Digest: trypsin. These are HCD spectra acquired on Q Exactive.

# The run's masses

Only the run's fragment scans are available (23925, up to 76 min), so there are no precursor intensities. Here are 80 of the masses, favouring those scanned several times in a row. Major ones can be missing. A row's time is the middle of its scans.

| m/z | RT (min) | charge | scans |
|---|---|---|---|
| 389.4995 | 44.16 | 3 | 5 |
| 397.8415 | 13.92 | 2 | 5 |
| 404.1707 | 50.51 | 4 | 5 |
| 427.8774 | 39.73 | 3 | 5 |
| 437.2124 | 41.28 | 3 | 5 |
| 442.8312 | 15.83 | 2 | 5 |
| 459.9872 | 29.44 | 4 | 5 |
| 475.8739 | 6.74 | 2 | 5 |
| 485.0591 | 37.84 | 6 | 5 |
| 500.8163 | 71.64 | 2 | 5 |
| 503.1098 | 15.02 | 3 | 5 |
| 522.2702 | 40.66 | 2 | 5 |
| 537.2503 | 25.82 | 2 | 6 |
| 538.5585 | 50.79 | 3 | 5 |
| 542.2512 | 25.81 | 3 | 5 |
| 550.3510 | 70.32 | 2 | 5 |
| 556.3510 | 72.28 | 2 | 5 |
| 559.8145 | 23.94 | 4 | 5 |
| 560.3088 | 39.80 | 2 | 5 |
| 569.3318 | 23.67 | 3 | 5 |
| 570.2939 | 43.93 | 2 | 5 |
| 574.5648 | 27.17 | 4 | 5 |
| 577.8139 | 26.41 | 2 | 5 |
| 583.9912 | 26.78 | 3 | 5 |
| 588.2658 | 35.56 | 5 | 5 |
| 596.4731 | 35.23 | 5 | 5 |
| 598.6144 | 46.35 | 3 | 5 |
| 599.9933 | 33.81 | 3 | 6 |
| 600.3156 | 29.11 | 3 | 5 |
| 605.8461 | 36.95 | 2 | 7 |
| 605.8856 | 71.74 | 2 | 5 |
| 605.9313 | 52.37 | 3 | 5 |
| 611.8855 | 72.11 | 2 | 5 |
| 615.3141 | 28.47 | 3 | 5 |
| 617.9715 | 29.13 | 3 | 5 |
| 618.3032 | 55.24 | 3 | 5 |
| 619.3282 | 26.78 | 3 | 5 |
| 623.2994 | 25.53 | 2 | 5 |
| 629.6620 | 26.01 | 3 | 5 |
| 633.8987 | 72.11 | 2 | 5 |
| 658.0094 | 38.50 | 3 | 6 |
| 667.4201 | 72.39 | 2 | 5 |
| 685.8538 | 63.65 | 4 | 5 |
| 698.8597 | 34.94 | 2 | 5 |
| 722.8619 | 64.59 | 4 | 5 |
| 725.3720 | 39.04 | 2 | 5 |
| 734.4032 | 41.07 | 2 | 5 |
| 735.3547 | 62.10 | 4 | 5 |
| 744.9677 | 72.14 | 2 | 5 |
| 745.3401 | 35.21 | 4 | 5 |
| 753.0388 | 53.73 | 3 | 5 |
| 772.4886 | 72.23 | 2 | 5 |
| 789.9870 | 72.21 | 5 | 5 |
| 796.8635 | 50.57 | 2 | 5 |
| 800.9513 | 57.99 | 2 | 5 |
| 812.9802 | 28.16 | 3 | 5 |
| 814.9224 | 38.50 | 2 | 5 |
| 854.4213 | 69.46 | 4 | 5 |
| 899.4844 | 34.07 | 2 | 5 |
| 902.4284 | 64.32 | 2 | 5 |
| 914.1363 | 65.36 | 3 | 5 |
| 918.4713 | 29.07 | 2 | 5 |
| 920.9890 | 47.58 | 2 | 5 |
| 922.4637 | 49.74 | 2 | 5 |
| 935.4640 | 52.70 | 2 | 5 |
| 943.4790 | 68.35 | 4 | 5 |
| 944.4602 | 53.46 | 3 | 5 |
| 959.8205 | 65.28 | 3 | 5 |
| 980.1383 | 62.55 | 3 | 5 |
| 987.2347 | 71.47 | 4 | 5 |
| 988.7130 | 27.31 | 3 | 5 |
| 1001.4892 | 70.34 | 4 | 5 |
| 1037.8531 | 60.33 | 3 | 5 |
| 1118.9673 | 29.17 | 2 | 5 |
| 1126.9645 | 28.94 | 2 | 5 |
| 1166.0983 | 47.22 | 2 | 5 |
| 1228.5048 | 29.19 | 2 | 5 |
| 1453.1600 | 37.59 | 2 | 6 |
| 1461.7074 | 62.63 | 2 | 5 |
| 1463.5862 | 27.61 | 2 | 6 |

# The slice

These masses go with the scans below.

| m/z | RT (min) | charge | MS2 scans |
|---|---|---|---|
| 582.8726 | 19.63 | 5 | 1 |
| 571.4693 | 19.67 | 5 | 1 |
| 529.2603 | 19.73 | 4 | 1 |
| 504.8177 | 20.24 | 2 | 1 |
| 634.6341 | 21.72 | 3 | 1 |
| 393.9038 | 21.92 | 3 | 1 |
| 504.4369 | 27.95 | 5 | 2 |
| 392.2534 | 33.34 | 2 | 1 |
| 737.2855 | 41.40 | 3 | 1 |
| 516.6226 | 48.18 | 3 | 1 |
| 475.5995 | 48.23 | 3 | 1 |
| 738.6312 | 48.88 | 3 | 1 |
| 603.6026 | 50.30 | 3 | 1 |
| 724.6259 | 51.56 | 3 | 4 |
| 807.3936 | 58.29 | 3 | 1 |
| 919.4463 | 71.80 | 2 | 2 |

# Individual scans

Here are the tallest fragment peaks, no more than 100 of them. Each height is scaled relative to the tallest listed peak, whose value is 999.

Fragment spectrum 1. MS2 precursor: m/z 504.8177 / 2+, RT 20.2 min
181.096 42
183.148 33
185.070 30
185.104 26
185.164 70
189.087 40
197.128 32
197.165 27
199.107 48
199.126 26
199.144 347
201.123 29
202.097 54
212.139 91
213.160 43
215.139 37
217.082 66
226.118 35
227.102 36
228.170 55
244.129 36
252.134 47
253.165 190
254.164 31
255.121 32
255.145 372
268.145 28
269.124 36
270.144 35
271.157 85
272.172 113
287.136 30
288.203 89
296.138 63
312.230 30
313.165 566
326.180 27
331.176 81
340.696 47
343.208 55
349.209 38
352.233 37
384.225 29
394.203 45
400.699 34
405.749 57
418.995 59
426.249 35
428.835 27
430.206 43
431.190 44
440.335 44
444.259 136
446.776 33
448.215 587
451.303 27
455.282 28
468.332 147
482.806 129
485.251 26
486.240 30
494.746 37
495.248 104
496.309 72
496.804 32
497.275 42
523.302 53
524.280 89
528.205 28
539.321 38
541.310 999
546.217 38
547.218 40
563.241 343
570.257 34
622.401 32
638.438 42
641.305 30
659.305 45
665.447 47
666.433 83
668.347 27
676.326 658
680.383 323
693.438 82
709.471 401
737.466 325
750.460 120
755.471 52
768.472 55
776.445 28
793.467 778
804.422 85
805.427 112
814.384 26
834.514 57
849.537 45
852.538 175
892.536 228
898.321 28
Peak annotations: y2 +PR 272.172; y3 +A 343.208; y4 +T 444.259; y5 +P 541.310; y5(2+) 271.157; y6(2+) +R 349.209; y7(2+) +L 405.749; y8(2+) +V 455.282; b2 +VV 199.144; b3 +L 312.230; b4 +R 468.332; b6 +PT 666.433; b7 +A 737.466; b8 +P 834.514; y2-17 255.145; y3-17 326.180; y4-18 426.249; y5-18 523.302; y5-17 524.280; y6-17 680.383; y6-17(2+) 340.696; y7-17 793.467; y8-17 892.536; y8-17(2+) 446.776; b4-17 451.303; a4 440.335; a6 638.438; a7 709.471; precursor-17(2+) 496.309; int(PT-18) 181.096; int(VL-28) 185.164; int(PT) 199.107; int(VL) 213.160; int(PTA-18) 252.134; int(PTA) 270.144
Top candidate: VVLRPTAPR
Estimated probability: 0.90

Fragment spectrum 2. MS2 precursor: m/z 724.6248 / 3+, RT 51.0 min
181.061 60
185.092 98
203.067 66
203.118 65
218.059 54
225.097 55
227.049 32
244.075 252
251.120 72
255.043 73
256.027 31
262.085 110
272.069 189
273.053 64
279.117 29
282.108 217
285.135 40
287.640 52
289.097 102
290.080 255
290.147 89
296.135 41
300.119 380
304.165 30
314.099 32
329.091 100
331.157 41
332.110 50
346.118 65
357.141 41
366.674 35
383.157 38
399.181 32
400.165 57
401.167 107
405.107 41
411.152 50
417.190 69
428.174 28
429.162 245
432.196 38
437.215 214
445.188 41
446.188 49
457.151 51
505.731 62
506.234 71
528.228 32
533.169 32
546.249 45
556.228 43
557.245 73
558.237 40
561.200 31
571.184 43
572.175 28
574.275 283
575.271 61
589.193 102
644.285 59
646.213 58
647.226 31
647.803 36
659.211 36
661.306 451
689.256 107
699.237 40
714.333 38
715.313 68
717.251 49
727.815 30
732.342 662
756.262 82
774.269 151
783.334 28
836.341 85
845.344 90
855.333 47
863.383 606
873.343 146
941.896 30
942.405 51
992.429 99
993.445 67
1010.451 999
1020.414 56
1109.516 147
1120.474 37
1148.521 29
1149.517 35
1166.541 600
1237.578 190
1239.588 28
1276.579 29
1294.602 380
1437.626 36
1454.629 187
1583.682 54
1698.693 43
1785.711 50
Peak annotations: y2 +DR 290.147; y3 +F 437.215; y4 +H 574.275; y4(2+) 287.640; y5 +S 661.306; y5(2+) 331.157; y6 +A 732.342; y6(2+) 366.674; y7 +M 863.383; y7(2+) 432.196; y8 +F 1010.451; y8(2+) 505.731; y9 +V 1109.516; y10 +G 1166.541; y11 +A 1237.578; y12 +G 1294.602; y12(2+) 647.803; y13 +C[Carbamidomethyl] 1454.629; y13(2+) 727.815; y14 +E 1583.682; y15 +D 1698.693; y16 +S 1785.711; y17(2+) +P 941.896; b2 +EC[Carbamidomethyl] 290.080; b5 +PSD 589.193; y4-17 557.245; y5-17 644.285; y6-18 714.333; y6-17 715.313; y8-18 992.429; y10-18 1148.521; y10-17 1149.517; y12-18 1276.579; y14-18(2+) 783.334; b2-18 272.069; b5-18 571.184; a2 262.085; a5 561.200; int(PS) 185.092; int(SD) 203.067; int(C[Carbamidomethyl]G) 218.059; int(SH) 225.097; int(FM-28) 251.120; int(FM) 279.117; int(PSD-18) 282.108; int(HF) 285.135; int(C[Carbamidomethyl]GA) 289.097; int(ASH) 296.135; int(PSD) 300.119; int(GVF) 304.165; int(SDE-18) 314.099; int(SDE) 332.110; int(C[Carbamidomethyl]GAG) 346.118; int(DEC[Carbamidomethyl]) 405.107; int(PSDE) 429.162; int(PSDEC[Carbamidomethyl]G) 646.213; y8(2+) 13C 506.234; y17(2+) 13C 942.405
Top candidate: EC[Carbamidomethyl]PSDEC[Carbamidomethyl]GAGVFMASHFDR
Estimated probability: 0.99

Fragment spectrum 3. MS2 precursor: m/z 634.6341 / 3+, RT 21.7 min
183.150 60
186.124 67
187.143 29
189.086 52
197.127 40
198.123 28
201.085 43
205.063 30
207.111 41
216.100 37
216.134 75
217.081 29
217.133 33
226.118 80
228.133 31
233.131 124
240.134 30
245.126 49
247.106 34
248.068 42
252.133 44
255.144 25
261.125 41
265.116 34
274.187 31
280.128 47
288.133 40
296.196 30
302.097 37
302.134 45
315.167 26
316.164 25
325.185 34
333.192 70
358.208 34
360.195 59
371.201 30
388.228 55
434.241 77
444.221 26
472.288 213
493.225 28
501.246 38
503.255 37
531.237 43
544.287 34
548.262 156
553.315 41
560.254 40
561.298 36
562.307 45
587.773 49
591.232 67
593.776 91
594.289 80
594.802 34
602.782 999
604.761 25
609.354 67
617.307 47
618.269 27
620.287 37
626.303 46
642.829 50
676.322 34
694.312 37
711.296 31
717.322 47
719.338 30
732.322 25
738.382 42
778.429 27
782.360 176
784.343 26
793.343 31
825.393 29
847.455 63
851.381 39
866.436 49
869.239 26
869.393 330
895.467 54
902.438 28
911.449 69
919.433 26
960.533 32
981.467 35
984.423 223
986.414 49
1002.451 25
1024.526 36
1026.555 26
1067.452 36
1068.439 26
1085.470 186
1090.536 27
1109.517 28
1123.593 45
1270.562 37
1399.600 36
Peak annotations: y2 +VR 274.187; y3 +N 388.228; y4 +C[Carbamidomethyl] 548.262; y6 +FS 782.360; y7 +S 869.393; y8 +D 984.423; y9 +T 1085.470; y10 +K[Carbamidomethyl] 1270.562; y11 +E 1399.600; y12(2+) +W 793.343; b2 +TS 189.086; b4 +KW 503.255; b4(2+) 252.133; y3-17 371.201; y4-17 531.237; y5-17 618.269; y7-18 851.381; y9-18 1067.452; y9-17 1068.439; y12-18(2+) 784.343; int(KWE) 444.221; int(WEK[Carbamidomethyl]) 501.246
Top candidate: TSKWEK[Carbamidomethyl]TDSFSC[Carbamidomethyl]NVR
Estimated probability: 0.65
Competing matches: TSKWE[Carbamidomethyl]KTDSFSC[Carbamidomethyl]NVR (0.05)

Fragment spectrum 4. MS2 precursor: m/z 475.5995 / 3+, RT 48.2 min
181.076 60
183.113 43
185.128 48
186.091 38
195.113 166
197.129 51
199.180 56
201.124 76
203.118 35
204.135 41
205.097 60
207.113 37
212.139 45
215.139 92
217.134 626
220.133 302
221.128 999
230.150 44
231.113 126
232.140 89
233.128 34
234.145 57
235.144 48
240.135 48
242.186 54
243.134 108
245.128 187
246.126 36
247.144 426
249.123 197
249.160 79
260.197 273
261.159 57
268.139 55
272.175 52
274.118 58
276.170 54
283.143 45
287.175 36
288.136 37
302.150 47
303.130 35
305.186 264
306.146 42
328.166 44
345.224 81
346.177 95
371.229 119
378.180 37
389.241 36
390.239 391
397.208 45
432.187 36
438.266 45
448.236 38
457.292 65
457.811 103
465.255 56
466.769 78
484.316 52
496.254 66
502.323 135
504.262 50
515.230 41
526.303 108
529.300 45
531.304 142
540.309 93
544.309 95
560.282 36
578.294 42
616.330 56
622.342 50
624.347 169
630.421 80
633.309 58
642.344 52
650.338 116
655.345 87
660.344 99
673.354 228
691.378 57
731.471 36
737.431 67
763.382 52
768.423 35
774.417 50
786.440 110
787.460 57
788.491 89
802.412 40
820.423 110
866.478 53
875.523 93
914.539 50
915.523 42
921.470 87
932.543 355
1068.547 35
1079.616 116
Peak annotations: y2 +IK 260.197; y3 +E 389.241; y4 +L 502.323; y5 +K 630.421; y6 +T 731.471; y7 +G 788.491; y8 +S 875.523; y8(2+) 438.266; y9 +G 932.543; y10 +F 1079.616; y10(2+) 540.309; b2 +PF 245.128; b3 +T 346.177; y2-18 242.186; y3-18 371.229; y4-18 484.316; y9-18 914.539; y9-17 915.523; y10-18(2+) 531.304; b3-18 328.166; a2 217.134; int(GTK) 287.175; int(TFG-18) 288.136; int(GSGT) 303.130; int(TFG) 306.146
Top candidate: PFTFGSGTKLEIK
Estimated probability: 0.99

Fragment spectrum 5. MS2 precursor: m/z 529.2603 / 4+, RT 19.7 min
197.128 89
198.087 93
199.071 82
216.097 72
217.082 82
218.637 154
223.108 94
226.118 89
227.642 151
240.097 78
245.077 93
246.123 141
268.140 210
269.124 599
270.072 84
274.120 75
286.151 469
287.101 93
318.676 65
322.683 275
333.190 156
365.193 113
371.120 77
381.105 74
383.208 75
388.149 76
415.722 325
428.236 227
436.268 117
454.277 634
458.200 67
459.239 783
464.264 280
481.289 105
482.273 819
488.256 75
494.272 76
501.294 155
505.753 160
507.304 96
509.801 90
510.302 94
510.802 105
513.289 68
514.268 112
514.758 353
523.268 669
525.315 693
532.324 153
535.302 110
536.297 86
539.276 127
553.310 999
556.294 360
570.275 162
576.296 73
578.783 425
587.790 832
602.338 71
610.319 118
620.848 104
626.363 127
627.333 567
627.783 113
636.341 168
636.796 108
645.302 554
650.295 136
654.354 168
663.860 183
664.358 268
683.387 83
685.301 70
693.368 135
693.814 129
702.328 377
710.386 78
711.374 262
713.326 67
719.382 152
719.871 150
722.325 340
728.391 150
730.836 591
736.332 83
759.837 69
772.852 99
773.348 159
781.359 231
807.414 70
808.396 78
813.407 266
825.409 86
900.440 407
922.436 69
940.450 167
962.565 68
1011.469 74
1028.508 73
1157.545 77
Peak annotations: y5(2+) 322.683; y6(2+) +W 415.722; y7(2+) +S 459.239; y8(2+) +Q 523.268; y9(2+) +E 587.790; y10(2+) +D 645.302; y11(2+) +N 702.328; y12(2+) +G 730.836; y13(2+) +T 781.359; b2 +ER 286.151; b3 +P 383.208; b4 +V 482.273; b5 +A 553.310; b6 +T 654.354; b7 +G 711.374; b9 +ND 940.450; y3-17 428.236; y4-17 556.294; y5-17 627.333; y6-17 813.407; y7-17 900.440; y8-17 1028.508; y8-18(2+) 514.268; y8-17(2+) 514.758; y9-17 1157.545; y9-18(2+) 578.783; y10-17(2+) 636.796; y11-17(2+) 693.814; y12-17(2+) 722.325; y13-17(2+) 772.852; b2-18 268.140; b2-17 269.124; b3-18 365.193; b4-18 464.264; b5-18 535.302; b6-18 636.341; b6-18(2+) 318.676; b7-18 693.368; b8-18 807.414; b8-17 808.396; b9-18 922.436; a4 454.277; a5 525.315; a6 626.363; a7 683.387; int(PV) 197.128; int(QS-18) 198.087; int(QS) 216.097; int(DE-28) 217.082; int(DE) 245.077; int(SW-28) 246.123; int(SW) 274.120; int(GND) 287.101; int(TGND) 388.149; y13-17(2+) 13C 773.348
Top candidate: ERPVATGNDEQSWAQNRR
Estimated probability: 0.99

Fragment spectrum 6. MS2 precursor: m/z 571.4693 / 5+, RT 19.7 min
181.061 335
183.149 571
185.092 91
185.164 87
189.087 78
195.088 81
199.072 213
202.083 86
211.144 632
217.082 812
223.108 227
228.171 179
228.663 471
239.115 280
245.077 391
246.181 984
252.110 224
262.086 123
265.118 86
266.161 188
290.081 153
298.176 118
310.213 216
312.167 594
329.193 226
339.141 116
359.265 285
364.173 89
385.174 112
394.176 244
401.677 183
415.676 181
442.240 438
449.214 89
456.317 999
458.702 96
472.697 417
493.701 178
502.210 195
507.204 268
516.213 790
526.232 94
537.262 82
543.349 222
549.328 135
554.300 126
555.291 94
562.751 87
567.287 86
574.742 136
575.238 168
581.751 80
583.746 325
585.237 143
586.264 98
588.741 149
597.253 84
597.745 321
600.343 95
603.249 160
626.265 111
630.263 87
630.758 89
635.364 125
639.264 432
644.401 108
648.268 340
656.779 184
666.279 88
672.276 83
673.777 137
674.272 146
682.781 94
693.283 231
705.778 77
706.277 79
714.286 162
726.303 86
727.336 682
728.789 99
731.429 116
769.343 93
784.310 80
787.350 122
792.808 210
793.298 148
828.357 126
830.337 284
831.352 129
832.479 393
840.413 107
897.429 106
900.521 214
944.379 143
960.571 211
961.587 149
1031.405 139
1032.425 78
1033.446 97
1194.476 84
Peak annotations: y2 +VK 246.181; y3 +I 359.265; y4 +P 456.317; y4(2+) 228.663; y5 +S 543.349; y6 +T 644.401; y7 +S 731.429; y8 +T 832.479; y9 +K 960.571; y12(2+) +ATH 635.364; b2 +DE 245.077; b5 +YER 693.283; b6 +H 830.337; b6(2+) 415.676; b7 +N 944.379; b7(2+) 472.697; b8(2+) +S 516.213; b9 +Y 1194.476; b9(2+) 597.745; b10(2+) +T 648.268; b12(2+) +C[Carbamidomethyl]E 792.808; y2-18 228.171; b8-18(2+) 507.204; b9-18(2+) 588.741; b10-18(2+) 639.264; a2 217.082; int(PI-28) 183.149; int(SP) 185.092; int(TS) 189.087; int(NS) 202.083; int(PI) 211.144; int(TH) 239.115; int(HN) 252.110; int(TC[Carbamidomethyl]) 262.086; int(YT) 265.118; int(HK) 266.161; int(C[Carbamidomethyl]E) 290.081; int(SPI) 298.176; int(PIV) 310.213; int(HNS) 339.141; int(YER) 449.214
Top candidate: DEYERHNSYTC[Carbamidomethyl]EATHKTSTSPIVK
Estimated probability: 0.99

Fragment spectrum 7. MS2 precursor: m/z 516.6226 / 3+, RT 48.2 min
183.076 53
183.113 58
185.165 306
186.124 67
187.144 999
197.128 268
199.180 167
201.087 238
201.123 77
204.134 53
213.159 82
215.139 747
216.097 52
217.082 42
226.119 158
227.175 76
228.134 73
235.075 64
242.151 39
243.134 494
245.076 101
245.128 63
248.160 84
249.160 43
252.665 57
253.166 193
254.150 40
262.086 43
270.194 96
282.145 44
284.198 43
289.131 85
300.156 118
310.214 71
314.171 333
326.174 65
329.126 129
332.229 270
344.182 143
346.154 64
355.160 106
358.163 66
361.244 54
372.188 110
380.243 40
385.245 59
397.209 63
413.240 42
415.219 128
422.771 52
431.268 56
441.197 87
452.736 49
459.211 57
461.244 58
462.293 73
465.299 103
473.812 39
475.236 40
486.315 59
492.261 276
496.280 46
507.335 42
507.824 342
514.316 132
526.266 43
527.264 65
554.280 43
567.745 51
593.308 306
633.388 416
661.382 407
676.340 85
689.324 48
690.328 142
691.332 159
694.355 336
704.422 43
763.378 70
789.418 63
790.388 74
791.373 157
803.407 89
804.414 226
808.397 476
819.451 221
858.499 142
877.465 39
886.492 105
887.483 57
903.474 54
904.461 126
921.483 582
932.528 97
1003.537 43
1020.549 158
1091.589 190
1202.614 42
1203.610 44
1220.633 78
Peak annotations: y1 +K[Carbamidomethyl] 204.134; y2 +K 332.229; y3 +C[Carbamidomethyl] 492.261; y4 +T 593.308; y5 +T 694.355; y6 +N 808.397; y7 +L 921.483; y7(2+) 461.244; y8 +V 1020.549; y9 +A 1091.589; y10 +E 1220.633; b2 +IT 215.139; y1-18 186.124; y3-17 475.236; y5-18 676.340; y6-18 790.388; y6-17 791.373; y7-18 903.474; y7-17 904.461; y7-17(2+) 452.736; y10-18 1202.614; y10-17 1203.610; b2-18 197.128; b3-18 310.214; a2 187.144; int(EA-18) 183.076; int(VL-28) 185.165; int(EA) 201.087; int(VL) 213.159; int(NT) 216.097; int(LN) 228.134; int(LE) 243.134; int(TC[Carbamidomethyl]) 262.086; int(EAV-18) 282.145; int(AVL) 284.198; int(C[Carbamidomethyl]K) 289.131; int(EAV) 300.156; int(LEA) 314.171; int(TLE-18) 326.174; int(TLE) 344.182; int(LEAV) 413.240; int(TLEA) 415.219
Top candidate: ITLEAVLNTTC[Carbamidomethyl]KK[Carbamidomethyl]
Estimated probability: 0.40
Competing matches: ITLEAVLNTTC[Carbamidomethyl]K[Carbamidomethyl]K (0.35)

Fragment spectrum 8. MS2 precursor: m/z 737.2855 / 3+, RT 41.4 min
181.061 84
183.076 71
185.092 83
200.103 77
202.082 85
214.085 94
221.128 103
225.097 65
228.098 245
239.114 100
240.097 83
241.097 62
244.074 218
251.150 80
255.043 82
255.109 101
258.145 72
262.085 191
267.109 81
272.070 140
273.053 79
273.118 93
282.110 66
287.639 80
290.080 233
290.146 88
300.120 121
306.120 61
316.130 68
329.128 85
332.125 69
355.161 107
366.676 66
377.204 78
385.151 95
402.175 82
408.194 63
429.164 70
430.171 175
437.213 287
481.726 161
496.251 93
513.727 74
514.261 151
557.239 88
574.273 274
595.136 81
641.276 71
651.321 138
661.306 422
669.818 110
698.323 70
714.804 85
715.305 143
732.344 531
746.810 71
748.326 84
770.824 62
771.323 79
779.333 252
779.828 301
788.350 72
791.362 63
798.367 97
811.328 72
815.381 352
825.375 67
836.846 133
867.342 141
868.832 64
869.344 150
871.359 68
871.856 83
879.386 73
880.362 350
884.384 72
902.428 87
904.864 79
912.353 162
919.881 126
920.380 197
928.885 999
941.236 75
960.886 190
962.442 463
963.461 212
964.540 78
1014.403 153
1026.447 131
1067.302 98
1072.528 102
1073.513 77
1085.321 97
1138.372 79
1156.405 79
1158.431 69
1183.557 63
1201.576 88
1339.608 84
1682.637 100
Against scan 2, this peptide measures about 37.98 Da heavier. Recurring here: that scan's b2, y2, y3, y4, y4(2+), y5, y6 and y6(2+). Moved by the same mass, divided by the ion's charge: scan 2's y17(2+) to 960.886.
Peak annotations: y2 +DR 290.146; y3 +F 437.213; y4 +H 574.273; y4(2+) 287.639; y5 +S 661.306; y6 +A 732.344; y6(2+) 366.676; y7 +M[Oxidation] 879.386; y8 +F 1026.447; y8(2+) 513.727; y14(2+) 811.328; y15(2+) +D 868.832; y16(2+) +S 912.353; y17(2+) +P 960.886; b2 +EC[Carbamidomethyl] 290.080; b10 1085.321; y2-17 273.118; y4-17 557.239; y6-17 715.305; y7-64 815.381; y8-64 962.442; y8-64(2+) 481.726; y14-64(2+) 779.333; y15-64(2+) 836.846; y16-64(2+) 880.362; y17-64(2+) 928.885; b2-18 272.070; b10-18 1067.302; a2 262.085; int(PSD-18) 282.110; int(PSD) 300.120; y14-64(2+) 13C 779.828
Top candidate: EC[Carbamidomethyl]PSDEC[Carbamidomethyl]GAGVFM[Oxidation]ASHFDR and a sodium ion in place of a proton (+21.982 Da), position not fixed by the fragments
Estimated probability: 0.90

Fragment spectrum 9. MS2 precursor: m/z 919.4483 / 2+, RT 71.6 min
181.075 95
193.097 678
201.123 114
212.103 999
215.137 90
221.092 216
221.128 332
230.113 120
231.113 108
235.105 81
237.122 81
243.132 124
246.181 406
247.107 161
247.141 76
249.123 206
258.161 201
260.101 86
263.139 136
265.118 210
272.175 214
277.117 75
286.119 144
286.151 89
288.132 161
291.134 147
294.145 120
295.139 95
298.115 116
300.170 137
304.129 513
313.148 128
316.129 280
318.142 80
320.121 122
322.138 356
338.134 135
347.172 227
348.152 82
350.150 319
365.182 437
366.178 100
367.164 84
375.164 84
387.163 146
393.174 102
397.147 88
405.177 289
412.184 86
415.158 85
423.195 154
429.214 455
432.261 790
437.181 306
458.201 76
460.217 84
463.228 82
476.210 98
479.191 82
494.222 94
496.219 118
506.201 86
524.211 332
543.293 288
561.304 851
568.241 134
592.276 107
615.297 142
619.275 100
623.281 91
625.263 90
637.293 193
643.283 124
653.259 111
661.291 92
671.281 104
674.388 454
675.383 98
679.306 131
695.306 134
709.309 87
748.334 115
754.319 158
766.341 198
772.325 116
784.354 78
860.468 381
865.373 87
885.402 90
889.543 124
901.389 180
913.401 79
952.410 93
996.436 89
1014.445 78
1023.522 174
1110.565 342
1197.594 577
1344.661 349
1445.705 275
Peak annotations: y2 +VK 246.181; y3 +W 432.261; y4 +E 561.304; y5 +I 674.388; y6 +W 860.468; y7 +Y 1023.522; y8 +S 1110.565; y9 +S 1197.594; y10 +F 1344.661; y11 +T 1445.705; b3 +ATG 230.113; b4 +Y 393.174; b5 +T 494.222; y4-18 543.293; b3-18 212.103; b4-18 375.164; b5-18 476.210; b6-18 623.281; a4 365.182; int(TGY-18) 304.129; int(SSY-18) 320.121; int(TGY) 322.138; int(SSY) 338.134; int(YTF) 412.184; int(WIE) 429.214; int(SYW) 437.181; int(SSYW) 524.211; int(YWIE) 592.276
Top candidate: ATGYTFSSYWIEWVK
Estimated probability: 0.99

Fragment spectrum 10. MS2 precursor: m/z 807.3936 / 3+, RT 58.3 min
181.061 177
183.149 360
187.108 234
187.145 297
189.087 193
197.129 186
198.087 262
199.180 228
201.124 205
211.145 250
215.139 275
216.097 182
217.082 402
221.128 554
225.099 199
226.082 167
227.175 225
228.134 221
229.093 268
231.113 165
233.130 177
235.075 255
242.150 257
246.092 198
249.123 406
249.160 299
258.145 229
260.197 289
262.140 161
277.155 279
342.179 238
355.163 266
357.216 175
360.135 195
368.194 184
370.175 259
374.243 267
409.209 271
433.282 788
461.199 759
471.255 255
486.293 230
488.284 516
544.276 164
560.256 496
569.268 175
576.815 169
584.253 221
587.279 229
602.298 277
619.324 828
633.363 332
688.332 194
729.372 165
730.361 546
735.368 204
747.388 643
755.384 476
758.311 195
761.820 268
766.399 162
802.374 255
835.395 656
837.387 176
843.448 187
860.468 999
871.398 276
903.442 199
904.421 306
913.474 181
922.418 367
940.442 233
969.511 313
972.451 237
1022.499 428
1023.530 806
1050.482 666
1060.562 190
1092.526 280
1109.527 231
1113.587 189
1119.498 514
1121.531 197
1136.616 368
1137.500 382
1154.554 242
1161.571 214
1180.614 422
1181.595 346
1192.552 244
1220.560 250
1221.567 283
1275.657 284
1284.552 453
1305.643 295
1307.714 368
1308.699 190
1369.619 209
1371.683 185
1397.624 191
Peak annotations: y2 +LK 260.197; y3 +N 374.243; y4 +N 488.284; y5 +M 619.324; y6 +Q 747.388; y7 +L 860.468; y8 +Y 1023.530; y9 +L 1136.616; b2 +FT 249.123; b7 835.395; b8 +S 922.418; b9 +Q 1050.482; b10(2+) +S 569.268; b11 +M[Oxidation] 1284.552; b12 +L 1397.624; b14(2+) +YL 837.387; y3-17 357.216; y4-17 471.255; y5-17 602.298; y6-17 730.361; y7-17 843.448; b2-18 231.113; b8-18 904.421; b10-18 1119.498; b10-18(2+) 560.256; b11-64 1220.560; a2 221.128; int(NNL) 342.179; int(MNN) 360.135; b11-64 13C 1221.567
Top candidate: FTISRDDSQSM[Oxidation]LYLQMNNLK
Estimated probability: 0.99

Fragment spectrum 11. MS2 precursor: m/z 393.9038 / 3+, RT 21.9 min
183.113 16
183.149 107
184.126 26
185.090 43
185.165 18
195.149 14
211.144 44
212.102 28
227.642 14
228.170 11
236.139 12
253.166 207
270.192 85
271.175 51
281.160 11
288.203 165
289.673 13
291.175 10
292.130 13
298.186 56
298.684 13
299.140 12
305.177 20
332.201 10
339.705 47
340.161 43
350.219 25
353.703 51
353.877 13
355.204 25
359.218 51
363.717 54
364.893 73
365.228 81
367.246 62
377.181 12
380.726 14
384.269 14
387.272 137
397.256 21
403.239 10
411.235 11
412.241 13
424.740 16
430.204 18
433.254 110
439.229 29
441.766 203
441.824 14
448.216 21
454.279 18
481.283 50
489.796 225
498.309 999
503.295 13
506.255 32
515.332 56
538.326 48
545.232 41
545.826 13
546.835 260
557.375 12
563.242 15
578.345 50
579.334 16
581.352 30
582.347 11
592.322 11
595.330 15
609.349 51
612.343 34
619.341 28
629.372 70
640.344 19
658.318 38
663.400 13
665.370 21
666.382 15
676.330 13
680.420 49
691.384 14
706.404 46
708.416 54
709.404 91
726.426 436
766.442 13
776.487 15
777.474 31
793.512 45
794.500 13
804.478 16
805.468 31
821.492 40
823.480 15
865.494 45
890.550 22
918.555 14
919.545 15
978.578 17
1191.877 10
Peak annotations: y2 +IR 288.203; y3 +V 387.272; y4 +Q 515.332; y5 +N 629.372; y6 +P 726.426; y6(2+) 363.717; y7(2+) +R 441.766; y8(2+) +L 498.309; y9(2+) +P 546.835; y9(3+) 364.893; b2 +SP 185.090; b4 +LR 454.279; b4(2+) 227.642; b6 +PN 665.370; b9(2+) +QVI 503.295; y2-18 270.192; y2-17 271.175; y5-17 612.343; y6-17 709.404; y6-17(2+) 355.204; y7-17 865.494; y7-17(2+) 433.254; y8-17 978.578; y8-17(2+) 489.796; y9-17(2+) 538.326; int(PL-28) 183.149; int(PL) 211.144; int(PN) 212.102; int(PNQ) 340.161; int(PLR) 367.246; int(PNQV) 439.229; int(PLRPN) 578.345; int(PLRPNQ) 706.404; y9(3+) 13C 365.228
Top candidate: SPLRPNQVIR
Estimated probability: 0.99

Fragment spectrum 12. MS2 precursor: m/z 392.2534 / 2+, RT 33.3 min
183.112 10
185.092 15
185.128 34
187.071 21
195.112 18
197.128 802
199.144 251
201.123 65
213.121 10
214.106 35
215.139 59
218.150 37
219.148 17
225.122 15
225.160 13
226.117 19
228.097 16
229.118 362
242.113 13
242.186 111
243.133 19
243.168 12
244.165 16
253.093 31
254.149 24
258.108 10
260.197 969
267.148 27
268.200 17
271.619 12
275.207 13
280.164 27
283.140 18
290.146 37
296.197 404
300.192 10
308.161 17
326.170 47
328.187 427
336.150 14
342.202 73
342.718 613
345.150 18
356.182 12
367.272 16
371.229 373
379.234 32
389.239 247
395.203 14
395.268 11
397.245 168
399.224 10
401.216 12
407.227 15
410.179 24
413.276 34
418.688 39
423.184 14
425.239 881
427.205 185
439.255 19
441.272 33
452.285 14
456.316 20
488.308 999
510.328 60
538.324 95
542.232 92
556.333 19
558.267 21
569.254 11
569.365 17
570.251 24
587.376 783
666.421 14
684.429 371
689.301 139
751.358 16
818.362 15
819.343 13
Peak annotations: y2 +IK 260.197; y3 +E 389.239; y4 +V 488.308; y5 +V 587.376; y6 +P 684.429; y6(2+) 342.718; b2 +VP 197.128; b3 +V 296.197; b4 +V 395.268; y2-18 242.186; y2-17 243.168; y3-18 371.229; y5-18 569.365; y6-18 666.421; a3 268.200; a4 367.272; int(VV) 199.144; int(VE-28) 201.123; int(EI-28) 215.139; int(EI-18) 225.122; int(VE) 229.118; int(EI) 243.133; int(VVE) 328.187; int(VEI) 342.202; int(PVVE) 425.239; int(VVEI) 441.272; int(PVVEI) 538.324
Top candidate: VPVVEIK
Estimated probability: 0.99

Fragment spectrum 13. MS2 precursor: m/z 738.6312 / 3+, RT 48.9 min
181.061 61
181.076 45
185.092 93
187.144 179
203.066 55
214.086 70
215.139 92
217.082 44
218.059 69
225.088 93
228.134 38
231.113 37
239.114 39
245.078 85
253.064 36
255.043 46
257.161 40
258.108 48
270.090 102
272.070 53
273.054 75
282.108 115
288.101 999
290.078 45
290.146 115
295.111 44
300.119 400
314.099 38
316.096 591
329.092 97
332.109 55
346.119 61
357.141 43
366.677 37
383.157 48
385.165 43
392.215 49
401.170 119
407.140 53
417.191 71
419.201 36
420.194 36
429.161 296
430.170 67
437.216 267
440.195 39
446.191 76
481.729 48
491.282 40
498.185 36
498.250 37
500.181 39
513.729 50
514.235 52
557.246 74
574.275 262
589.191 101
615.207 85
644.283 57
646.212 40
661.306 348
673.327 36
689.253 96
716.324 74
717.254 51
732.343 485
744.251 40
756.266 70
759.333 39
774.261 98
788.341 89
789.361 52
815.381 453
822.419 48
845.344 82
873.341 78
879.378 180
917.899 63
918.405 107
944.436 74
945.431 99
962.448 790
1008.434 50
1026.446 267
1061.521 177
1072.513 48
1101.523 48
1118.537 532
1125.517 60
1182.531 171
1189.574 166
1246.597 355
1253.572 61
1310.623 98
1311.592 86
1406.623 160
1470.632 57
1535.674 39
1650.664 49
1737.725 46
Compared with scan 8, this peptide measures about 4.04 Da heavier. Recurring here: that scan's y3, y4, y5, y6, y6(2+), y7, y8 and y8(2+).
Peak annotations: y2 +DR 290.146; y3 +F 437.216; y4 +H 574.275; y5 +S 661.306; y6 +A 732.343; y6(2+) 366.677; y7 +M[Oxidation] 879.378; y7(2+) 440.195; y8 +F 1026.446; y8(2+) 513.729; y9 +V 1125.517; y10 +G 1182.531; y11 +A 1253.572; y13 +C[Carbamidomethyl]G 1470.632; b2 +[Delta:H(2)C(2)]-EC[Carbamidomethyl] 316.096; b4 +PS 500.181; b5 +D 615.207; b6 +E 744.251; y3-18 419.201; y3-17 420.194; y4-17 557.246; y5-17 644.283; y7-64 815.381; y8-64 962.448; y8-18 1008.434; y8-64(2+) 481.729; y9-64 1061.521; y10-64 1118.537; y11-64 1189.574; y12-64 1246.597; y13-64 1406.623; y14-64 1535.674; y16-64 1737.725; a2 288.101; int(AGV) 228.134; int(PSD-18) 282.108; int(PSD) 300.119; int(SDE-18) 314.099; int(SDE) 332.109; int(C[Carbamidomethyl]GAG) 346.119; int(PSDE) 429.161; int(PSDEC[Carbamidomethyl]) 589.191; int(PSDEC[Carbamidomethyl]G) 646.212; y8(2+) 13C 514.235
Top candidate: [Delta:H(2)C(2)]-EC[Carbamidomethyl]PSDEC[Carbamidomethyl]GAGVFM[Oxidation]ASHFDR
Estimated probability: 0.70

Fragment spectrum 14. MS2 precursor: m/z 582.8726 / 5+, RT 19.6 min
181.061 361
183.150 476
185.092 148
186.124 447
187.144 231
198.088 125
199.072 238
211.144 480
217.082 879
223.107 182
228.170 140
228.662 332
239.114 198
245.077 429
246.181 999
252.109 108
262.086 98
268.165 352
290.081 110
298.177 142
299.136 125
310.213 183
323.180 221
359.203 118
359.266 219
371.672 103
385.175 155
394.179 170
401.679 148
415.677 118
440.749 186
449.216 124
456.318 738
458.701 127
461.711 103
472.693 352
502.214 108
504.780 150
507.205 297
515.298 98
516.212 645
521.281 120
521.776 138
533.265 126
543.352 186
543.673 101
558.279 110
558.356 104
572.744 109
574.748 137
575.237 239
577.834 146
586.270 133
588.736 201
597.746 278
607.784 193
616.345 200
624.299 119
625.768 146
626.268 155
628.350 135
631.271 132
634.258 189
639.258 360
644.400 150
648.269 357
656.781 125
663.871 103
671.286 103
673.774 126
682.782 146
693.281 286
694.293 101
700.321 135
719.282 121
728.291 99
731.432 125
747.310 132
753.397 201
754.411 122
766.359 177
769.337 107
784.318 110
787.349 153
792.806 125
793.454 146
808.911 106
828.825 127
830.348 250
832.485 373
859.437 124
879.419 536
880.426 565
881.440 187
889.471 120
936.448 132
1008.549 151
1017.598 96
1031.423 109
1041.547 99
Compared with scan 6, this peptide measures about 57.02 Da heavier. Recurring here: scan 6's y2, y3, y4, y4(2+), y5, y6, y7 and y8. Shifted by that mass, divided by the ion's charge: scan 6's y9 to 1017.598, y12(2+) to 663.871.
Peak annotations: y2 +VK 246.181; y3 +I 359.266; y4 +P 456.318; y4(2+) 228.662; y5 +S 543.352; y6 +T 644.400; y7 +S 731.432; y8 +T 832.485; y9 +K[Carbamidomethyl] 1017.598; y10(2+) +H 577.834; y11(2+) +T 628.350; y12(2+) +A 663.871; b2 +DE 245.077; b5 +YER 693.281; b6 +H 830.348; b6(2+) 415.677; b7(2+) +N 472.693; b8 +S 1031.423; b8(2+) 516.212; b9(2+) +Y 597.746; b10(2+) +T 648.269; b11(2+) +C[Carbamidomethyl] 728.291; b12(2+) +E 792.806; y2-18 228.170; b8-18(2+) 507.205; b9-18(2+) 588.736; b10-18(2+) 639.258; b11-18(2+) 719.282; a2 217.082; int(PI-28) 183.150; int(SP) 185.092; int(PI) 211.144; int(TH) 239.114; int(HN) 252.109; int(TC[Carbamidomethyl]) 262.086; int(C[Carbamidomethyl]E) 290.081; int(SPI) 298.177; int(PIV) 310.213; int(YER) 449.216
Top candidate: DEYERHNSYTC[Carbamidomethyl]EATHK[Carbamidomethyl]TSTSPIVK
Estimated probability: 0.80
Competing matches: DEYERHNSYTC[Carbamidomethyl]EATH[Carbamidomethyl]KTSTSPIVK (0.05)

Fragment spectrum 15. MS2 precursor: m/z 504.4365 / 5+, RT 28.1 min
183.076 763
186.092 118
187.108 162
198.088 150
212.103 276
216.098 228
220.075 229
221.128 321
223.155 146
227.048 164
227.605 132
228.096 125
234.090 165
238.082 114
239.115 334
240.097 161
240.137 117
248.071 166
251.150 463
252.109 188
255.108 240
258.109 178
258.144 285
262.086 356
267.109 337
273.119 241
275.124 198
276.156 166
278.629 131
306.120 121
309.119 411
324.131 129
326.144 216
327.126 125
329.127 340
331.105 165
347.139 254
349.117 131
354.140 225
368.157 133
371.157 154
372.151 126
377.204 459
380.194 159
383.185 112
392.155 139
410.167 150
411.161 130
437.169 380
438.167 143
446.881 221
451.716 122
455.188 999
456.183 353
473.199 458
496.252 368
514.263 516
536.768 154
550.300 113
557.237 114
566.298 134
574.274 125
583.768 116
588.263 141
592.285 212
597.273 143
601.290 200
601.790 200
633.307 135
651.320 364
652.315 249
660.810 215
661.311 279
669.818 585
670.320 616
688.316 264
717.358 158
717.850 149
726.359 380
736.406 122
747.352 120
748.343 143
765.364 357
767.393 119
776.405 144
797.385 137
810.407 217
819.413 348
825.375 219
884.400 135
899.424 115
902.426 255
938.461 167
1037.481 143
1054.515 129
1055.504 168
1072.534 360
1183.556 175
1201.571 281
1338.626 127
Peak annotations: y2 +EK 276.156; y3 +T 377.204; y4 +H 514.263; y5 +H 651.320; y6 +N 765.364; y6(2+) 383.185; y7 +H 902.426; y7(2+) 451.716; y9 +GL 1072.534; y9(2+) 536.768; y10 +E 1201.571; y10(2+) 601.290; y11 +H 1338.626; y11(2+) 669.818; y11(3+) 446.881; y12(2+) +L 726.359; y14(2+) +SV 819.413; y15(2+) +C[Carbamidomethyl] 899.424; b3 +EAG 258.109; b4 +N 372.151; b5 +T 473.199; b20(3+) 748.343; y2-18 258.144; y4-18 496.252; y5-18 633.307; y6-18 747.352; y9-18 1054.515; y9-17 1055.504; y10-18 1183.556; y10-18(2+) 592.285; y11-18(2+) 660.810; y11-17(2+) 661.311; y12-18(2+) 717.358; y12-17(2+) 717.850; y14-18(2+) 810.407; b2-18 183.076; b3-18 240.097; b4-18 354.140; b5-18 455.188; int(SV) 187.108; int(NT-18) 198.088; int(NT) 216.098; int(C[Carbamidomethyl]S-28) 220.075; int(LH-28) 223.155; int(TC[Carbamidomethyl]-28) 234.090; int(HT) 239.115; int(C[Carbamidomethyl]S) 248.071; int(LH) 251.150; int(HN) 252.109; int(GNT-18) 255.108; int(TC[Carbamidomethyl]) 262.086; int(HE) 267.109; int(GNT) 273.119; int(HH) 275.124; int(HEG-18) 306.120; int(HEG) 324.131; int(C[Carbamidomethyl]SV-18) 329.127; int(TC[Carbamidomethyl]S-18) 331.105; int(C[Carbamidomethyl]SV) 347.139; int(TC[Carbamidomethyl]S) 349.117; int(HTE) 368.157; int(LHE) 380.194; y10(2+) 13C 601.790; y11(2+) 13C 670.320
Top candidate: EAGNTFTC[Carbamidomethyl]SVLHEGLHNHHTEK
Estimated probability: 0.99

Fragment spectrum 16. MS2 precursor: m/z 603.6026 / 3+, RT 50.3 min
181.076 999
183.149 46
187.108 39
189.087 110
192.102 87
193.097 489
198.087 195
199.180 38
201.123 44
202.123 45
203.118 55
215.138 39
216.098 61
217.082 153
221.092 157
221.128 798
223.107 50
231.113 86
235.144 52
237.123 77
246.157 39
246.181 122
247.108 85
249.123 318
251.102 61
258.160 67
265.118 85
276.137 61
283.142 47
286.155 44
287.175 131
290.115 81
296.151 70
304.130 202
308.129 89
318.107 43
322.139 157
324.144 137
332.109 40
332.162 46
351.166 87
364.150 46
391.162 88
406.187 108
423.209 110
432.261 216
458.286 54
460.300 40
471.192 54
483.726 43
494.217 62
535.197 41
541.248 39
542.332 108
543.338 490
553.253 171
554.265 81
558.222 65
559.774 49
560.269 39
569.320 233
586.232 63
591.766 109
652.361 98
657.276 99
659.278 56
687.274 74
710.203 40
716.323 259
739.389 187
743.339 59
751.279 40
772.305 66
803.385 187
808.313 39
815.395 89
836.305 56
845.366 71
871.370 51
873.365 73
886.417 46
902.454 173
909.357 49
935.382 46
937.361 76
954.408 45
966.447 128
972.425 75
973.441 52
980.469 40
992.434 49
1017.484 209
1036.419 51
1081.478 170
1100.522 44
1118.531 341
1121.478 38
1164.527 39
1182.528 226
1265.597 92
Peak annotations: y2 +VK 246.181; y3 +W 432.261; y4 +H 569.320; y6 +SM[Oxidation] 803.385; y7 +Y 966.447; y7(2+) 483.726; y8 +D 1081.478; y8(2+) 541.248; y9 +T 1182.528; y9(2+) 591.766; b3 +ASG 216.098; y5-64 652.361; y6-64 739.389; y7-64 902.454; y8-64 1017.484; y9-64 1118.531; y9-18 1164.527; y10-64 1265.597; b3-18 198.087
Top candidate: ASGYTFTDYSM[Oxidation]HWVK
Estimated probability: 0.99

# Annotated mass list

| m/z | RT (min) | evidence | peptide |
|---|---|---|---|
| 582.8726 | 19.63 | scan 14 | DEYERHNSYTC[Carbamidomethyl]EATHK[Carbamidomethyl]TSTSPIVK (site uncertain) |
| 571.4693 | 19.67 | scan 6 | DEYERHNSYTC[Carbamidomethyl]EATHKTSTSPIVK |
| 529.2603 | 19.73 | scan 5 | ERPVATGNDEQSWAQNRR |
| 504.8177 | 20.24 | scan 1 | VVLRPTAPR |
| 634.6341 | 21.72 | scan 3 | TSKWEK[Carbamidomethyl]TDSFSC[Carbamidomethyl]NVR (uncertain) |
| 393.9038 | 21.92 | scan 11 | SPLRPNQVIR |
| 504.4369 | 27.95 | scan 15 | EAGNTFTC[Carbamidomethyl]SVLHEGLHNHHTEK |
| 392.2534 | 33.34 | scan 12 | VPVVEIK |
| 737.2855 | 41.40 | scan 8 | EC[Carbamidomethyl]PSDEC[Carbamidomethyl]GAGVFM[Oxidation]ASHFDR, carrying a sodium ion in place of a proton (+21.982 Da) at an undetermined site |
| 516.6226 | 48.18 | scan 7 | ITLEAVLNTTC[Carbamidomethyl]KK[Carbamidomethyl] (only a guess) |
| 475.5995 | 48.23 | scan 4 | PFTFGSGTKLEIK |
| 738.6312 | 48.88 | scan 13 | [Delta:H(2)C(2)]-EC[Carbamidomethyl]PSDEC[Carbamidomethyl]GAGVFM[Oxidation]ASHFDR (uncertain) |
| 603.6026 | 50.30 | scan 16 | ASGYTFTDYSM[Oxidation]HWVK |
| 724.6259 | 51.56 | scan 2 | EC[Carbamidomethyl]PSDEC[Carbamidomethyl]GAGVFMASHFDR |
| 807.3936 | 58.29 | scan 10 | FTISRDDSQSM[Oxidation]LYLQMNNLK |
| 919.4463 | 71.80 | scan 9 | ATGYTFSSYWIEWVK |